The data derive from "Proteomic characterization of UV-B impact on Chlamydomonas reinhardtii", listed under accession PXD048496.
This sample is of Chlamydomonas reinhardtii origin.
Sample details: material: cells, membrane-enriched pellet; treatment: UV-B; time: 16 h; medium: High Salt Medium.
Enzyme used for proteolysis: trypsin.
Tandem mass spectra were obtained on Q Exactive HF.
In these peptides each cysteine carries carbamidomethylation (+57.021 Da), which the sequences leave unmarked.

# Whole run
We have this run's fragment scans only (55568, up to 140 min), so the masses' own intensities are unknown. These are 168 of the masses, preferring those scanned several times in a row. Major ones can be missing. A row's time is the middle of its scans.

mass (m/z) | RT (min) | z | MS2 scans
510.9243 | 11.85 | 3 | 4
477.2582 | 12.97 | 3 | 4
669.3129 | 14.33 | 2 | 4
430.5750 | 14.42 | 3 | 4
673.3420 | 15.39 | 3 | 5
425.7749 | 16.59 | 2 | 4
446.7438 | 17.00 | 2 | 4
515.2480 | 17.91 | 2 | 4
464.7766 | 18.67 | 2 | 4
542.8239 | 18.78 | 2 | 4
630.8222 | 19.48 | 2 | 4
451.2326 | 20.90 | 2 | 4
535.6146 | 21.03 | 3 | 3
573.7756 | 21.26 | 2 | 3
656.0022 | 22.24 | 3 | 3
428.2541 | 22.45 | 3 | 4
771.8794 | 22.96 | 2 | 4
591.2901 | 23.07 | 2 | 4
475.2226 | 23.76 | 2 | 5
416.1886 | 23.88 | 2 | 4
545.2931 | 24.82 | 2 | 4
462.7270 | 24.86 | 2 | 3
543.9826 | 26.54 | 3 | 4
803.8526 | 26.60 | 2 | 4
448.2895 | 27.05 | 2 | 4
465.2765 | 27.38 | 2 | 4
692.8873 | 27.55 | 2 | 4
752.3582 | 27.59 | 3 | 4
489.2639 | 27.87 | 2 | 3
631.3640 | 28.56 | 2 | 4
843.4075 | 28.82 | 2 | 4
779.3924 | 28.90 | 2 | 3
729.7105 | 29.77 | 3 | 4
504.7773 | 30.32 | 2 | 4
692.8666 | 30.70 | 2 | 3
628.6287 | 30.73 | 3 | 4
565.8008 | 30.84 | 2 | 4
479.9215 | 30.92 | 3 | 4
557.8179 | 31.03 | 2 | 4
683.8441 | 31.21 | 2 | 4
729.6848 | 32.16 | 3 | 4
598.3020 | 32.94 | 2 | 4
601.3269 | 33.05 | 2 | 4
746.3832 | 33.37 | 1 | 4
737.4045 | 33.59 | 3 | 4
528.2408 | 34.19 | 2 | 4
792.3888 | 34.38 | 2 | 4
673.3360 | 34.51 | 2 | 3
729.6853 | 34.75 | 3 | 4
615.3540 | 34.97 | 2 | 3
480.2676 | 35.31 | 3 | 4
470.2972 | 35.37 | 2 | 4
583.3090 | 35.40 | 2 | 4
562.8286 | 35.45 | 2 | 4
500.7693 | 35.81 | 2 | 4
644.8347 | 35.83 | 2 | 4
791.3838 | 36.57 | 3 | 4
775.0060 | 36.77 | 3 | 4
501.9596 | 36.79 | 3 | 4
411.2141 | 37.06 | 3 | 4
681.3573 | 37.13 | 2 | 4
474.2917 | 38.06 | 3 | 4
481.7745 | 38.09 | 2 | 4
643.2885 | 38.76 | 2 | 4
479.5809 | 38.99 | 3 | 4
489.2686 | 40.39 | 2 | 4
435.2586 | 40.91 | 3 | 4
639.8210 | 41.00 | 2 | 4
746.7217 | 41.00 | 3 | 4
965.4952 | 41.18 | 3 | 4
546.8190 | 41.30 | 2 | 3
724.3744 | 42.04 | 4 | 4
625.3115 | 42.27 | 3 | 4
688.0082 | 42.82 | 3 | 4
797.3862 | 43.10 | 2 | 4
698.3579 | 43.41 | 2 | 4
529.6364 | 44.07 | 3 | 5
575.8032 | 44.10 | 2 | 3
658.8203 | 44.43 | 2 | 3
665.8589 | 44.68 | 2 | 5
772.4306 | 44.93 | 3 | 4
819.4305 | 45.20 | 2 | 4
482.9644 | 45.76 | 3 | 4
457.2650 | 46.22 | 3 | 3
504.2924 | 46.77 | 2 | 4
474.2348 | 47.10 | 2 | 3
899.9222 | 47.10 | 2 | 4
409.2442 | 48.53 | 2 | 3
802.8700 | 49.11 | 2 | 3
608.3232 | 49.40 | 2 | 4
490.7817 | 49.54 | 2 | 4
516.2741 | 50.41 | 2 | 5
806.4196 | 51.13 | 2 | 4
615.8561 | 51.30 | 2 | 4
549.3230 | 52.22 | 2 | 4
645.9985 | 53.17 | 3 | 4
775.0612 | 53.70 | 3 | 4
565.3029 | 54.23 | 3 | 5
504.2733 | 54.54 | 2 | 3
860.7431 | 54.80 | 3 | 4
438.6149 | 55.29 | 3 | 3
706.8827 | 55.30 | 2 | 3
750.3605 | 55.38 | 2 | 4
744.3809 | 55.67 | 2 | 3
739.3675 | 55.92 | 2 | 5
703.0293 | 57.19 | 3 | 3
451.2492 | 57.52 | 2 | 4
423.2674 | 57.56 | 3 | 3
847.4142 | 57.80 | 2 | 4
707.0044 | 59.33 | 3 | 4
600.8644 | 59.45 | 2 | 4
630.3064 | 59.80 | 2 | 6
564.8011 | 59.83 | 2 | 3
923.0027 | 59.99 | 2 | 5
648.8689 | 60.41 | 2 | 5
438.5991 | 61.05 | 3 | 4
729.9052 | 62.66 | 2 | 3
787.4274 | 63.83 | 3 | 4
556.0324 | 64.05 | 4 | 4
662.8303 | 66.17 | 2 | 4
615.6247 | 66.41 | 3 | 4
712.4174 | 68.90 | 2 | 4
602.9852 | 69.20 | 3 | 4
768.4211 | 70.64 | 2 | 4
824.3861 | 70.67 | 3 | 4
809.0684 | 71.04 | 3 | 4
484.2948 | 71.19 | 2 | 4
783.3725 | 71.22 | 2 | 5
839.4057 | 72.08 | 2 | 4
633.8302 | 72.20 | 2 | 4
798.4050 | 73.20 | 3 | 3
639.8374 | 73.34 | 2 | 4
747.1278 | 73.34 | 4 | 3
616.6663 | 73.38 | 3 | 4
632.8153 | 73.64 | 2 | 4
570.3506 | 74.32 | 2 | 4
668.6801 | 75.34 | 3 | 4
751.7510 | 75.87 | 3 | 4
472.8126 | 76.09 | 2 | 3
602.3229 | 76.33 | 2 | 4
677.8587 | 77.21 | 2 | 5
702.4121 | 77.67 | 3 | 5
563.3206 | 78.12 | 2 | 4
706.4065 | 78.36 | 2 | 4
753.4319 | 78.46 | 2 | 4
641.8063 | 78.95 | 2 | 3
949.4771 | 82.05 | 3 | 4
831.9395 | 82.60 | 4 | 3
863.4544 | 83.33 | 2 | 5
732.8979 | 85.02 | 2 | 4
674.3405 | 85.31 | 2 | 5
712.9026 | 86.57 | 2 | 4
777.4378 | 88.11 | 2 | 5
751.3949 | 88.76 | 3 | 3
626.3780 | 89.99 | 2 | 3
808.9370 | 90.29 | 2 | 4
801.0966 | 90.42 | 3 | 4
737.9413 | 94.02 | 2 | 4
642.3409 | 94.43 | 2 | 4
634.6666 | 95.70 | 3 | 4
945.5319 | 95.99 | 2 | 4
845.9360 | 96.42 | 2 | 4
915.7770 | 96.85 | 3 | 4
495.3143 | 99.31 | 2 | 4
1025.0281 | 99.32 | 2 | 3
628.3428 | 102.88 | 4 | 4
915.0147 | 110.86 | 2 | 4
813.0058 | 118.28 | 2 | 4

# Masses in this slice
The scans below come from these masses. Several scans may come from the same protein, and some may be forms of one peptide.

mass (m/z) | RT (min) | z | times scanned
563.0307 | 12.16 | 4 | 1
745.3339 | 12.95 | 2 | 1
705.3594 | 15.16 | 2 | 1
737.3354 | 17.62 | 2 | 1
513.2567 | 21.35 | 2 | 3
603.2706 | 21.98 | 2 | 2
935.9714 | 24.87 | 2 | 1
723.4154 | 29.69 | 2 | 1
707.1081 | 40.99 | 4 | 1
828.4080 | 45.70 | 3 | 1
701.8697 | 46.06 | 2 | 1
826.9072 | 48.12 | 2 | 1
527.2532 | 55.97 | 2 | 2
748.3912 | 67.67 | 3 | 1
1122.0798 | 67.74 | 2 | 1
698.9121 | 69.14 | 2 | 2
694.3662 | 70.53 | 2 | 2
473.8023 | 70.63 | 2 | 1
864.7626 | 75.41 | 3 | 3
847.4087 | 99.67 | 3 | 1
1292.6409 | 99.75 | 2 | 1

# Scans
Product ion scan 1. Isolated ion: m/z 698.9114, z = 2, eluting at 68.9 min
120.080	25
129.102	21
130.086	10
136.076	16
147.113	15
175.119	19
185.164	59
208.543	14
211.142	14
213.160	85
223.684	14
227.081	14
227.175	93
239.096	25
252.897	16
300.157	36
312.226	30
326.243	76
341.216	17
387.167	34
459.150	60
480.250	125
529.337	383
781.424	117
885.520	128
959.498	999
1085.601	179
Ions assigned: 147.113: y(1) +K, 529.337: y(5), 885.520: y(8) +AWV, 1085.601: y(10) +AE, 213.160: b(2) +VL, 312.226: b(3) +V, 129.102: y(1)-H2O, 130.086: y(1)-NH3, 185.164: a(2), 300.157: int. VAE, 387.167: int. EAW
First choice: VLVAEAWVPTIAK - high, 90%

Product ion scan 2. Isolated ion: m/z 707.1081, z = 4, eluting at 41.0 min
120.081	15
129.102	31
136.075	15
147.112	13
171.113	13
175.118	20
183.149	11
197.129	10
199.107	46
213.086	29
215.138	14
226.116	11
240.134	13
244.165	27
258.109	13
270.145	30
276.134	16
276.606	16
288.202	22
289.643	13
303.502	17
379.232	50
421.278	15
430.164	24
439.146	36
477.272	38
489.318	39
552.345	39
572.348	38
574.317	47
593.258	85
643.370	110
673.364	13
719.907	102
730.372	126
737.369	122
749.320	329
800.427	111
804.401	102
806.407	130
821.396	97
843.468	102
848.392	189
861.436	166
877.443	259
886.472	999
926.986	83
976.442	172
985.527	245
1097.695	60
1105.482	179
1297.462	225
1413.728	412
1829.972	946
Ions assigned: 175.118: y(1) +R, 489.318: y(4) +KVS, 886.472: y(8), 985.527: y(9) +V, 574.317: y(16)(3+), 749.320: b(7), 848.392: b(8) +V, 976.442: b(9) +Q, 1105.482: b(10) +E, 593.258: b(11)-NH3(2+), 136.075: imm Y
First choice: ADRDYAGVQEPDAPLLEVPGQDKVSR - high, 90%

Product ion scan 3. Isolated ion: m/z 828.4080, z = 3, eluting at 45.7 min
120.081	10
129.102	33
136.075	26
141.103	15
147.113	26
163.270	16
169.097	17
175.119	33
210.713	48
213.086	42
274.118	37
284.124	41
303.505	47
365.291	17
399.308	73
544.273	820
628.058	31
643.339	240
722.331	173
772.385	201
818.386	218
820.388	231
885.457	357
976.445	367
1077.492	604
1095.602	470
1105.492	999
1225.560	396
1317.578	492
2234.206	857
Relative to scan 2, this peptide measures about 342.20 Da lighter. Recurring here: scan 2's b(9) and b(10). Shifted by that mass: scan 2's y(4) to 147.113 (y(1) here), y(8) to 544.273 (y(5) here), y(9) to 643.339 (y(6) here).
Ions assigned: 147.113: y(1) +K, 544.273: y(5), 643.339: y(6) +V, 772.385: y(7) +E, 885.457: y(8) +L, 1095.602: y(10) +PL, 976.445: b(9), 1105.492: b(10) +E, 1317.578: b(12) +PD, 129.102: y(1)-H2O, 1077.492: a(10), 141.103: int. AP-CO, 169.097: int. AP, 213.086: int. PD, 284.124: int. PDA, 136.075: imm Y
First choice: ADRDYAGVQEPDAPLLEVPGQDK - high, 90%

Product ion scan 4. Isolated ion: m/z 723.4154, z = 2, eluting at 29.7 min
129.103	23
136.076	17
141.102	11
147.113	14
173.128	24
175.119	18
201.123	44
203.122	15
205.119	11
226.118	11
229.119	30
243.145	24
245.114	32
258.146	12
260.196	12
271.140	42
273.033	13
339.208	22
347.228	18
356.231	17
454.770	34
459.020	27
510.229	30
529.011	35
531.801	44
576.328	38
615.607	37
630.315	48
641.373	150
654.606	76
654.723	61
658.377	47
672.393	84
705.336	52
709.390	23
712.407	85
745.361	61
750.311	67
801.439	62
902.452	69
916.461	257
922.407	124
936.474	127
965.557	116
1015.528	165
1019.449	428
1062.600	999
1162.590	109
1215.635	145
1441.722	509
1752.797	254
Ions assigned: 175.119: y(1) +R, 641.373: y(6), 712.407: y(7) +A, 454.770: y(9)(2+) +PV, 965.557: y(10) +G, 1062.600: y(11) +P, 531.801: y(11)(2+), 271.140: b(4), 243.145: a(4)
First choice: GGGVLPGPVAPAQVAR - high, 90%

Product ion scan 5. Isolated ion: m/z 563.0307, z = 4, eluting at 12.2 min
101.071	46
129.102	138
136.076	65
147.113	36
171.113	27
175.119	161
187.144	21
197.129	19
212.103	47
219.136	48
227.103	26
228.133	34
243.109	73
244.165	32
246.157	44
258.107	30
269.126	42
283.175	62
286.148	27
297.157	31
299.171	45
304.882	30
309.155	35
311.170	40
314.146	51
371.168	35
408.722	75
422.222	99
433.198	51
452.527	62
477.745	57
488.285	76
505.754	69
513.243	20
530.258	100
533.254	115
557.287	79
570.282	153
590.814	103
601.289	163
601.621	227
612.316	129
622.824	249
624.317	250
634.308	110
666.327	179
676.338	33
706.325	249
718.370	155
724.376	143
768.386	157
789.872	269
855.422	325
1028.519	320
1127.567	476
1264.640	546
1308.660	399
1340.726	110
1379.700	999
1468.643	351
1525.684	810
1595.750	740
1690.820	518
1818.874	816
Ions assigned: 175.119: y(1) +R, 408.722: y(6)(2+), 1028.519: y(8) +PD, 1264.640: y(10) +HV, 422.222: y(10)(3+), 1595.750: y(13) +SED, 570.282: y(14)(3+) +L, 243.109: b(3) +GGQ, 314.146: b(4) +A, 505.754: y(8)-H2O(2+), 624.317: y(10)-NH3(2+), 789.872: y(13)-NH3(2+), 1690.820: y(14)-H2O, 1818.874: y(15)-H2O, 286.148: a(4), 171.113: int. AV, 197.129: int. VP, 228.133: int. VQ, 299.171: int. QAV, 101.071: imm Q
First choice: GGQAVQLSEDHVPDREAERR - high, 90%

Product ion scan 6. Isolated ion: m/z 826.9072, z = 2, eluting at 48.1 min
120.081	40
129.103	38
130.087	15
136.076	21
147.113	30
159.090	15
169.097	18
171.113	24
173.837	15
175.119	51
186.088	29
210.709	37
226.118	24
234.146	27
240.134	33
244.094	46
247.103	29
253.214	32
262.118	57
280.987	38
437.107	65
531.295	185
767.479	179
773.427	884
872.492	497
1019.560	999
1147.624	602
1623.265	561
Ions assigned: 175.119: y(1) +R, 773.427: y(8), 872.492: y(9) +V, 1019.560: y(10) +F, 1147.624: y(12) +GA, 262.118: b(2) +FN, 244.094: int. NE, 120.081: imm F
First choice: FNEDGAFVGSLQAAAR - high, 90%

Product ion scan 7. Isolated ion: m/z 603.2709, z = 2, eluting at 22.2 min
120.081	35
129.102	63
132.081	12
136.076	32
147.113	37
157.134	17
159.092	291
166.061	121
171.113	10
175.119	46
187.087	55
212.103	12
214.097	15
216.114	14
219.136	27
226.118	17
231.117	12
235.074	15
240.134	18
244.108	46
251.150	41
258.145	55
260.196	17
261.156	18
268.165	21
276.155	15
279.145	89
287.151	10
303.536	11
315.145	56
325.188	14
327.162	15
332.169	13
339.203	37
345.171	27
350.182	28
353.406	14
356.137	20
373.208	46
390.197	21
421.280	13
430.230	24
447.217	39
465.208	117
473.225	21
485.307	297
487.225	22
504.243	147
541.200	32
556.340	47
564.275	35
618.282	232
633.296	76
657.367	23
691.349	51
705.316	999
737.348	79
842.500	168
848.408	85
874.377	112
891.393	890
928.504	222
Ions assigned: 147.113: y(1) +K, 276.155: y(2) +E, 390.197: y(3) +N, 447.217: y(4) +G, 504.243: y(5) +G, 618.282: y(6) +N, 705.316: y(7) +S, 891.393: y(8) +W, 315.145: b(3) +AGW, 129.102: y(1)-H2O, 258.145: y(2)-H2O, 244.108: y(5)-NH3(2+), 874.377: y(8)-NH3, 287.151: a(3), 159.092: imm W
First choice: AGWWSNGGNEK - very high, 99%

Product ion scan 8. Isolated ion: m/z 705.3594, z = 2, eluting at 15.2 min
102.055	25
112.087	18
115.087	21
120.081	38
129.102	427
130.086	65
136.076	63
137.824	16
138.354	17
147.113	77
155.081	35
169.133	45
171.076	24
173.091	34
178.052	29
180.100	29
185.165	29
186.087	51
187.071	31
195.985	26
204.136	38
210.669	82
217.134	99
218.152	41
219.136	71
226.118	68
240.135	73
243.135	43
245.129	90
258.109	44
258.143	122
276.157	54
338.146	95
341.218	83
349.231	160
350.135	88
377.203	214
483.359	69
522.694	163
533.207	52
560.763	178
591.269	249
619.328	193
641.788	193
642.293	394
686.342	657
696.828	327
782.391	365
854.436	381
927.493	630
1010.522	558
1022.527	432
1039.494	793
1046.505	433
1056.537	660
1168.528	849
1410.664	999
Ions assigned: 147.113: y(1) +K, 276.157: y(2) +E, 377.203: y(3) +T, 619.328: y(5) +EL, 782.391: y(6) +Y, 1039.494: y(9) +AGE, 1168.528: y(10) +E, 129.102: y(1)-H2O, 130.086: y(1)-NH3, 258.143: y(2)-H2O, 258.109: int. EAG, 350.135: int. GEY, 102.055: imm E, 136.076: imm Y
First choice: KLEAGEYELTEK - very high, 99%

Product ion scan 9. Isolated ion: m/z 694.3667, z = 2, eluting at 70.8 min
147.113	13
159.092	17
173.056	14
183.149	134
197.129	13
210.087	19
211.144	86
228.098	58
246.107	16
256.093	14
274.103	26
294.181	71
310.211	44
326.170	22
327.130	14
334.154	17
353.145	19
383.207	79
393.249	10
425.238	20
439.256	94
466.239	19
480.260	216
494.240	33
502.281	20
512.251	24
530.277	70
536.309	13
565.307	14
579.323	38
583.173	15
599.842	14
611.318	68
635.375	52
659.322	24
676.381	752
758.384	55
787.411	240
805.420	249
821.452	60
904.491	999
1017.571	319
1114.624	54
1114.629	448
Ions assigned: 147.113: y(1) +K, 294.181: y(2) +F, 480.260: y(3) +W, 579.323: y(4) +V, 676.381: y(5) +P, 805.420: y(6) +E, 904.491: y(7) +V, 1017.571: y(8) +I, 1114.629: y(9) +P, 173.056: b(2) +N[Deamidated]G, 274.103: b(3) +T, 787.411: y(6)-H2O, 256.093: b(3)-H2O, 353.145: b(4)-H2O, 246.107: a(3), 183.149: int. PI-CO, 197.129: int. PV, 211.144: int. PI, 310.211: int. PIV, 326.170: int. VEP, 334.154: int. WF, 383.207: int. PVW, 425.238: int. VEPV, 439.256: int. PIVE, 512.251: int. EPVW, 530.277: int. PVWF, 536.309: int. PIVEP, 635.375: int. PIVEPV, 159.092: imm W
First choice: N[Deamidated]GTPIVEPVWFK - very high, 98%

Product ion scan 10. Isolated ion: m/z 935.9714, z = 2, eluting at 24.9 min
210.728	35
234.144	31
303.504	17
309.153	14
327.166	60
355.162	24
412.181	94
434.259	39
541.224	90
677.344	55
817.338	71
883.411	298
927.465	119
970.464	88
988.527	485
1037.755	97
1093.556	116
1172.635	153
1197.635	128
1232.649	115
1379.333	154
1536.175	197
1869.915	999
Ions assigned: 234.144: y(2) +SK, 434.259: y(4) +TV, 677.344: y(6) +NE, 988.527: y(9) +PIT, 355.162: b(4), 412.181: b(5) +G, 541.224: b(6) +E, 883.411: b(9) +VKD, 1093.556: b(11) +PI, 327.166: a(4), 927.465: parent-NH3(2+)
First choice: [Gln->pyro-Glu]-QGSVGEVKDPITNETVSK - high, 90%

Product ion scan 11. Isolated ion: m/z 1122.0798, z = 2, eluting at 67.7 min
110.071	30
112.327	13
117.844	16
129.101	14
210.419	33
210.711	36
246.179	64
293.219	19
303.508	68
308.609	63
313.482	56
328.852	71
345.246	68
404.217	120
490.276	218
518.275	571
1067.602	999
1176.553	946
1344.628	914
Ions assigned: 246.179: y(2) +VK, 345.246: y(3) +V, 1067.602: y(11), 518.275: b(5), 1176.553: b(11), 1344.628: b(13) +PA, 129.101: y(1)-H2O, 490.276: a(5), 110.071: imm H
First choice: [Gln->pyro-Glu]-QGLVHVSELDDPAPTDVAAVVK - low, 60%

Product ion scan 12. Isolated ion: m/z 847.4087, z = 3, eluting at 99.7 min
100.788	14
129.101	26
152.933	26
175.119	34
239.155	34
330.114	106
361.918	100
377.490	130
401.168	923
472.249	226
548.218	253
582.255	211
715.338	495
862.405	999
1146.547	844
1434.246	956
Ions assigned: 175.119: y(1) +R, 472.249: y(4) +APE, 715.338: y(6) +EN, 862.405: y(7) +F, 1146.547: y(10) +GNL, 330.114: b(3) +[Gln->pyro-Glu]-QAM[Oxidation], 548.218: b(5) +AF
First choice: [Gln->pyro-Glu]-QAM[Oxidation]AFLYDKDLVGNLFENAPER - high, 90%

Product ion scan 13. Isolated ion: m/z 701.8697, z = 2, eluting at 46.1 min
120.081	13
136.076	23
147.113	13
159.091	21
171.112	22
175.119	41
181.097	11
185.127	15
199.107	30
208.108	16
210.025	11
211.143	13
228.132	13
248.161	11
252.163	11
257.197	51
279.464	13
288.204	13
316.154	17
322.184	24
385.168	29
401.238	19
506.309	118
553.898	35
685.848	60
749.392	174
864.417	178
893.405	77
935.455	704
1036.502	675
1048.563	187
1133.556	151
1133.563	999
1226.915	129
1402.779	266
Ions assigned: 175.119: y(1) +R, 322.184: y(2) +F, 506.309: y(4) +AI, 749.392: y(6) +QD, 864.417: y(7) +D, 935.455: y(8) +A, 1036.502: y(9) +T, 1133.556: y(10) +P, 171.112: int. GI, 181.097: int. PT-H2O, 185.127: int. AI, 199.107: int. PT, 211.143: int. IP, 385.168: int. PTAD, 120.081: imm F
First choice: VGIPTADQDAIFR - very high, 99%

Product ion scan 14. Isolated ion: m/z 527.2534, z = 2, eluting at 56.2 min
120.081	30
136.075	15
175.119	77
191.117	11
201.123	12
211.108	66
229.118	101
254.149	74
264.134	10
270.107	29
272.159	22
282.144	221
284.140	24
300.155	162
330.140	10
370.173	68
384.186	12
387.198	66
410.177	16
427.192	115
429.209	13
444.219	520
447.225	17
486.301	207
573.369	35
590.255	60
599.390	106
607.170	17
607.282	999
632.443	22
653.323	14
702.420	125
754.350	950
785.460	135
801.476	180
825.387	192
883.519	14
Ions assigned: 175.119: y(1) +R, 387.198: y(3) +PD, 444.219: y(4) +G, 607.282: y(5) +Y, 754.350: y(6) +F, 825.387: y(7) +A, 229.118: b(2) +[Formyl]-LS, 300.155: b(3) +A, 447.225: b(4) +F, 370.173: y(3)-NH3, 427.192: y(4)-NH3, 590.255: y(5)-NH3, 211.108: b(2)-H2O, 282.144: b(3)-H2O, 429.209: b(4)-H2O, 201.123: a(2), 272.159: a(3), 270.107: int. GPD, 120.081: imm F, 136.075: imm Y
First choice: [Formyl]-LSAFYGPDR - high, 90%

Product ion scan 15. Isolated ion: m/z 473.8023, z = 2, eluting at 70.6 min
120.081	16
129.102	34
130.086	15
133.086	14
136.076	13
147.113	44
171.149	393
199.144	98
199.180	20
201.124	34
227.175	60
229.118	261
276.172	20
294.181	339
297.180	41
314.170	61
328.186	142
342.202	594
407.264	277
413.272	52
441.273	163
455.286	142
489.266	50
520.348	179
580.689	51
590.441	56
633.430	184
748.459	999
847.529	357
Ions assigned: 147.113: y(1) +K, 294.181: y(2) +F, 407.264: y(3) +I, 520.348: y(4) +L, 633.430: y(5) +L, 748.459: y(6) +D, 847.529: y(7) +V, 199.144: b(2) +VV, 314.170: b(3) +D, 129.102: y(1)-H2O, 130.086: y(1)-NH3, 276.172: y(2)-H2O, 171.149: a(2), 199.180: int. LL-CO, 201.124: int. DL-CO, 227.175: int. LL, 229.118: int. DL, 328.186: int. VDL, 342.202: int. DLL, 441.273: int. VDLL, 455.286: int. DLLI, 120.081: imm F
First choice: VVDLLIFK - very high, 99%

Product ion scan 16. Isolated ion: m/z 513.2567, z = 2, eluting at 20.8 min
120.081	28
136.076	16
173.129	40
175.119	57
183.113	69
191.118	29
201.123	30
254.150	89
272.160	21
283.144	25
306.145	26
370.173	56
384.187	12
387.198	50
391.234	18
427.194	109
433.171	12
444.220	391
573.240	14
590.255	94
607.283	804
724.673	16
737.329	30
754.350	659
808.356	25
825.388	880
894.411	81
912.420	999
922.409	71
Compared with scan 14, this peptide measures about 27.99 Da lighter. The peaks in common include that scan's y(1), y(3), y(4), y(5), y(6) and y(7). Shifted by that mass: scan 14's b(2) to 201.123, b(3) to 272.160.
Ions assigned: 175.119: y(1) +R, 387.198: y(3) +PD, 444.220: y(4) +G, 607.283: y(5) +Y, 754.350: y(6) +F, 825.388: y(7) +A, 912.420: y(8) +S, 201.123: b(2) +LS, 272.160: b(3) +A, 370.173: y(3)-NH3, 427.194: y(4)-NH3, 590.255: y(5)-NH3, 737.329: y(6)-NH3, 808.356: y(7)-NH3, 894.411: y(8)-H2O, 183.113: b(2)-H2O, 254.150: b(3)-H2O, 173.129: a(2), 306.145: int. SAF, 433.171: int. YGPD, 120.081: imm F, 136.076: imm Y
First choice: LSAFYGPDR - very high, 99%

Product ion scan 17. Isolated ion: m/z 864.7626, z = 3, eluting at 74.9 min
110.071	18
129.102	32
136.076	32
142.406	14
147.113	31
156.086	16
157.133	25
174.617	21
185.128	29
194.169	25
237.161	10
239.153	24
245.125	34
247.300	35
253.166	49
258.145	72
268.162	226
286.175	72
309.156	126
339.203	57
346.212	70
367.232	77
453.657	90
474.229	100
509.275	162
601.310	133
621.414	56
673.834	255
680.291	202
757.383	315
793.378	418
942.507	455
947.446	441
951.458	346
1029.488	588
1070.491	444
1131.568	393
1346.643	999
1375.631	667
Ions assigned: 147.113: y(1) +K, 346.212: y(3) +AQ, 509.275: y(4) +Y, 757.383: y(6) +FT, 1029.488: y(9) +SNA, 268.162: b(3) +GPL, 339.203: b(4) +A, 947.446: b(9), 474.229: b(9)(2+), 1131.568: b(11) +LA, 129.102: y(1)-H2O, 258.145: y(2)-NH3, 793.378: b(8)-NH3, 157.133: int. LA-CO, 185.128: int. LA, 245.125: int. PF, 110.071: imm H, 136.076: imm Y
First choice: GPLANLDEHLASPFTSNAFTYAQK - high, 90%

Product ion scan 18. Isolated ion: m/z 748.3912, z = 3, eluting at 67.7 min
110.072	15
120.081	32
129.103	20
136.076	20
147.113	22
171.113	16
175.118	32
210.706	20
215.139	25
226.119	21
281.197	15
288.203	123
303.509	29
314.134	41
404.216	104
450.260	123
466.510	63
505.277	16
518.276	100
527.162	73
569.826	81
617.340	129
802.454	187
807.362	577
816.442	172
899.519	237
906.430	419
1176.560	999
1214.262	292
Ions assigned: 147.113: y(1) +K, 802.454: y(8), 899.519: y(9) +P, 450.260: y(9)(2+), 518.276: b(5), 617.340: b(6) +V, 1176.560: b(11), 129.103: y(1)-H2O, 171.113: int. GL, 314.134: int. PTD, 110.072: imm H
First choice: [Gln->pyro-Glu]-QGLVHVSELDDPAPTDVAAVVK - high, 90%

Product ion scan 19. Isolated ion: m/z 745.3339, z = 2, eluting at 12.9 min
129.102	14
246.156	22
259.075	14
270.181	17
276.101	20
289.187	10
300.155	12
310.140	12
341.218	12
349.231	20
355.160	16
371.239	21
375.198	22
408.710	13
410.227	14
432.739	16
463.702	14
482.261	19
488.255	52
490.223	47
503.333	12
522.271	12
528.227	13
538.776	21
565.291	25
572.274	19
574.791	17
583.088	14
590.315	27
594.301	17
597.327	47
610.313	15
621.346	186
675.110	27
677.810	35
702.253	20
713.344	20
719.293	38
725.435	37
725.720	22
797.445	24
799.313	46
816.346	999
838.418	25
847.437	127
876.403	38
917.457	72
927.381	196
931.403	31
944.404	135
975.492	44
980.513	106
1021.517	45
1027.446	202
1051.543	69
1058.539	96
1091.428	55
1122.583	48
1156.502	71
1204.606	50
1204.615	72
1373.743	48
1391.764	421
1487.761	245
Ions assigned: 246.156: y(2) +AR, 375.198: y(3) +E, 490.223: y(4) +D, 719.293: y(6) +ND, 816.346: y(7) +P, 944.404: y(8) +Q, 270.181: b(3) +VGL, 799.313: y(7)-NH3, 927.381: y(8)-NH3, 463.702: y(8)-H2O(2+), 1027.446: y(9)-CH4SO, 482.261: b(5)-CH4SO, 610.313: b(6)-CH4SO, 129.102: a(2), 300.155: int. GLE
First choice: VGLEM[Oxidation]QPNDDEAR - very high, 99%

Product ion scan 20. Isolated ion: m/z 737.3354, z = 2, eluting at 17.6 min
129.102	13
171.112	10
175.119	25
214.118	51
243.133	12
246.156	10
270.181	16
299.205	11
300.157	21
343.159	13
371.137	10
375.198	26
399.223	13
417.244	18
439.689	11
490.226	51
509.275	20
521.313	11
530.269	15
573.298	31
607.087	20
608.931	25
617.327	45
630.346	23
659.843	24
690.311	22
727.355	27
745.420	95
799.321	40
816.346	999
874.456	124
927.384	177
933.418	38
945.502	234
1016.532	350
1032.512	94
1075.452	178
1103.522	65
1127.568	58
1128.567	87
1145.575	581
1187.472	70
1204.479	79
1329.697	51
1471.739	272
Relative to scan 19, this peptide measures about 16.00 Da lighter. The peaks in common include scan 19's b(3), y(2), y(3), y(4) and y(7).
Ions assigned: 175.119: y(1) +R, 246.156: y(2) +A, 375.198: y(3) +E, 490.226: y(4) +D, 816.346: y(7) +PND, 1075.452: y(9) +MQ, 1204.479: y(10) +E, 270.181: b(3) +VGL, 399.223: b(4) +E, 530.269: b(5) +M, 799.321: y(7)-NH3, 927.384: y(8)-NH3, 1187.472: y(10)-NH3, 129.102: a(2), 171.112: int. GL, 243.133: int. LE, 300.157: int. GLE
First choice: VGLEMQPNDDEAR - very high, 99%
Apparently also in the isolation window: AAAIEAAEKAELER (2+), giving 214.118: b(3), 417.244: y(3), 617.327: y(5), 745.420: y(6), 945.502: y(8), 1016.532: y(9), 1145.575: y(10), 1329.697: y(12)

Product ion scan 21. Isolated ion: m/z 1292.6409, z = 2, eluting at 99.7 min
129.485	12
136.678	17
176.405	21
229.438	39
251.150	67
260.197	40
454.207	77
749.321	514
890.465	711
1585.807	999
Ions assigned: 260.197: y(2) +LK, 890.465: y(8), 1585.807: y(15), 251.150: b(2) +LH
First choice: LHPGGQFFDPLGLAEDPDAFAELK - low, 60%

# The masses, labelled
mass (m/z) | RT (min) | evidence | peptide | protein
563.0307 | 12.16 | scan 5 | GGQAVQLSEDHVPDREAERR | PPM-type phosphatase domain-containing protein (A0A2K3DGU8)
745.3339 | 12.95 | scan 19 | VGLEM[Oxidation]QPNDDEAR | REP27
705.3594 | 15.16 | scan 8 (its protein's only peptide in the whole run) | KLEAGEYELTEK | Uncharacterized protein (A0A2K3DTW6) (rests on one peptide)
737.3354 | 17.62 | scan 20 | VGLEMQPNDDEAR | REP27
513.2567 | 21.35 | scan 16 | LSAFYGPDR | Lhcb3
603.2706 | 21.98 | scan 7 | AGWWSNGGNEK | Lhcb3
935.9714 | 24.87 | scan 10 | [Gln->pyro-Glu]-QGSVGEVKDPITNETVSK | V-type proton ATPase subunit a (A8J1K0)
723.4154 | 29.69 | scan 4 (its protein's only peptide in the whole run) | GGGVLPGPVAPAQVAR | Sphingomyelin phosphodiesterase 4 (A0A2K3DNY6) (rests on one peptide)
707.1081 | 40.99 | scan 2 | ADRDYAGVQEPDAPLLEVPGQDKVSR | V-type proton ATPase subunit a (A8J1K0)
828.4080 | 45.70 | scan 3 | ADRDYAGVQEPDAPLLEVPGQDK | V-type proton ATPase subunit a (A8J1K0)
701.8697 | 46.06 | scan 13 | VGIPTADQDAIFR | Myosin heavy chain (A0A2K3CTD1)
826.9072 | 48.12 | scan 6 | FNEDGAFVGSLQAAAR | Protein ENHANCED DISEASE RESISTANCE 2 C-terminal domain-containing protein (A0A2K3CS36)
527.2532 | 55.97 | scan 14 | [Formyl]-LSAFYGPDR | Lhcb3
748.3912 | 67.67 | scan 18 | [Gln->pyro-Glu]-QGLVHVSELDDPAPTDVAAVVK | PNP
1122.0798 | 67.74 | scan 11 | [Gln->pyro-Glu]-QGLVHVSELDDPAPTDVAAVVK (uncertain) | PNP, if the peptide is right
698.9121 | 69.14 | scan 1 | VLVAEAWVPTIAK | V-type proton ATPase subunit a (A8J1K0)
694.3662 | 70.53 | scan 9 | N[Deamidated]GTPIVEPVWFK | Lhcb3
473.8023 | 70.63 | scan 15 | VVDLLIFK | NADH:ubiquinone oxidoreductase B14 subunit (Q6UKY9)
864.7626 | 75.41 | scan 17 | GPLANLDEHLASPFTSNAFTYAQK | Lhcb3
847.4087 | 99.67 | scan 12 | [Gln->pyro-Glu]-QAM[Oxidation]AFLYDKDLVGNLFENAPER | Large ribosomal subunit protein bL17c (A8I3M4)
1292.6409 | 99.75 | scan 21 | LHPGGQFFDPLGLAEDPDAFAELK (uncertain) | Lhcb3, if the peptide is right

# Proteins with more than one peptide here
- Scans 1, 2, 3 and 10: 4 peptides of V-type proton ATPase subunit a (CHLRE_09g402500v5, A8J1K0). These scans cover residues 154-179, 211-228 and 329-341 of its 862 residues.
- Scans 7, 9, 14, 16 and 17: 4 peptides of Chlorophyll a-b binding protein, chloroplastic (Lhcb3, Q9ZSJ4). These scans cover residues 38-57, 124-135 and 241-264 of its 268 residues. Scan 21 may belong here too.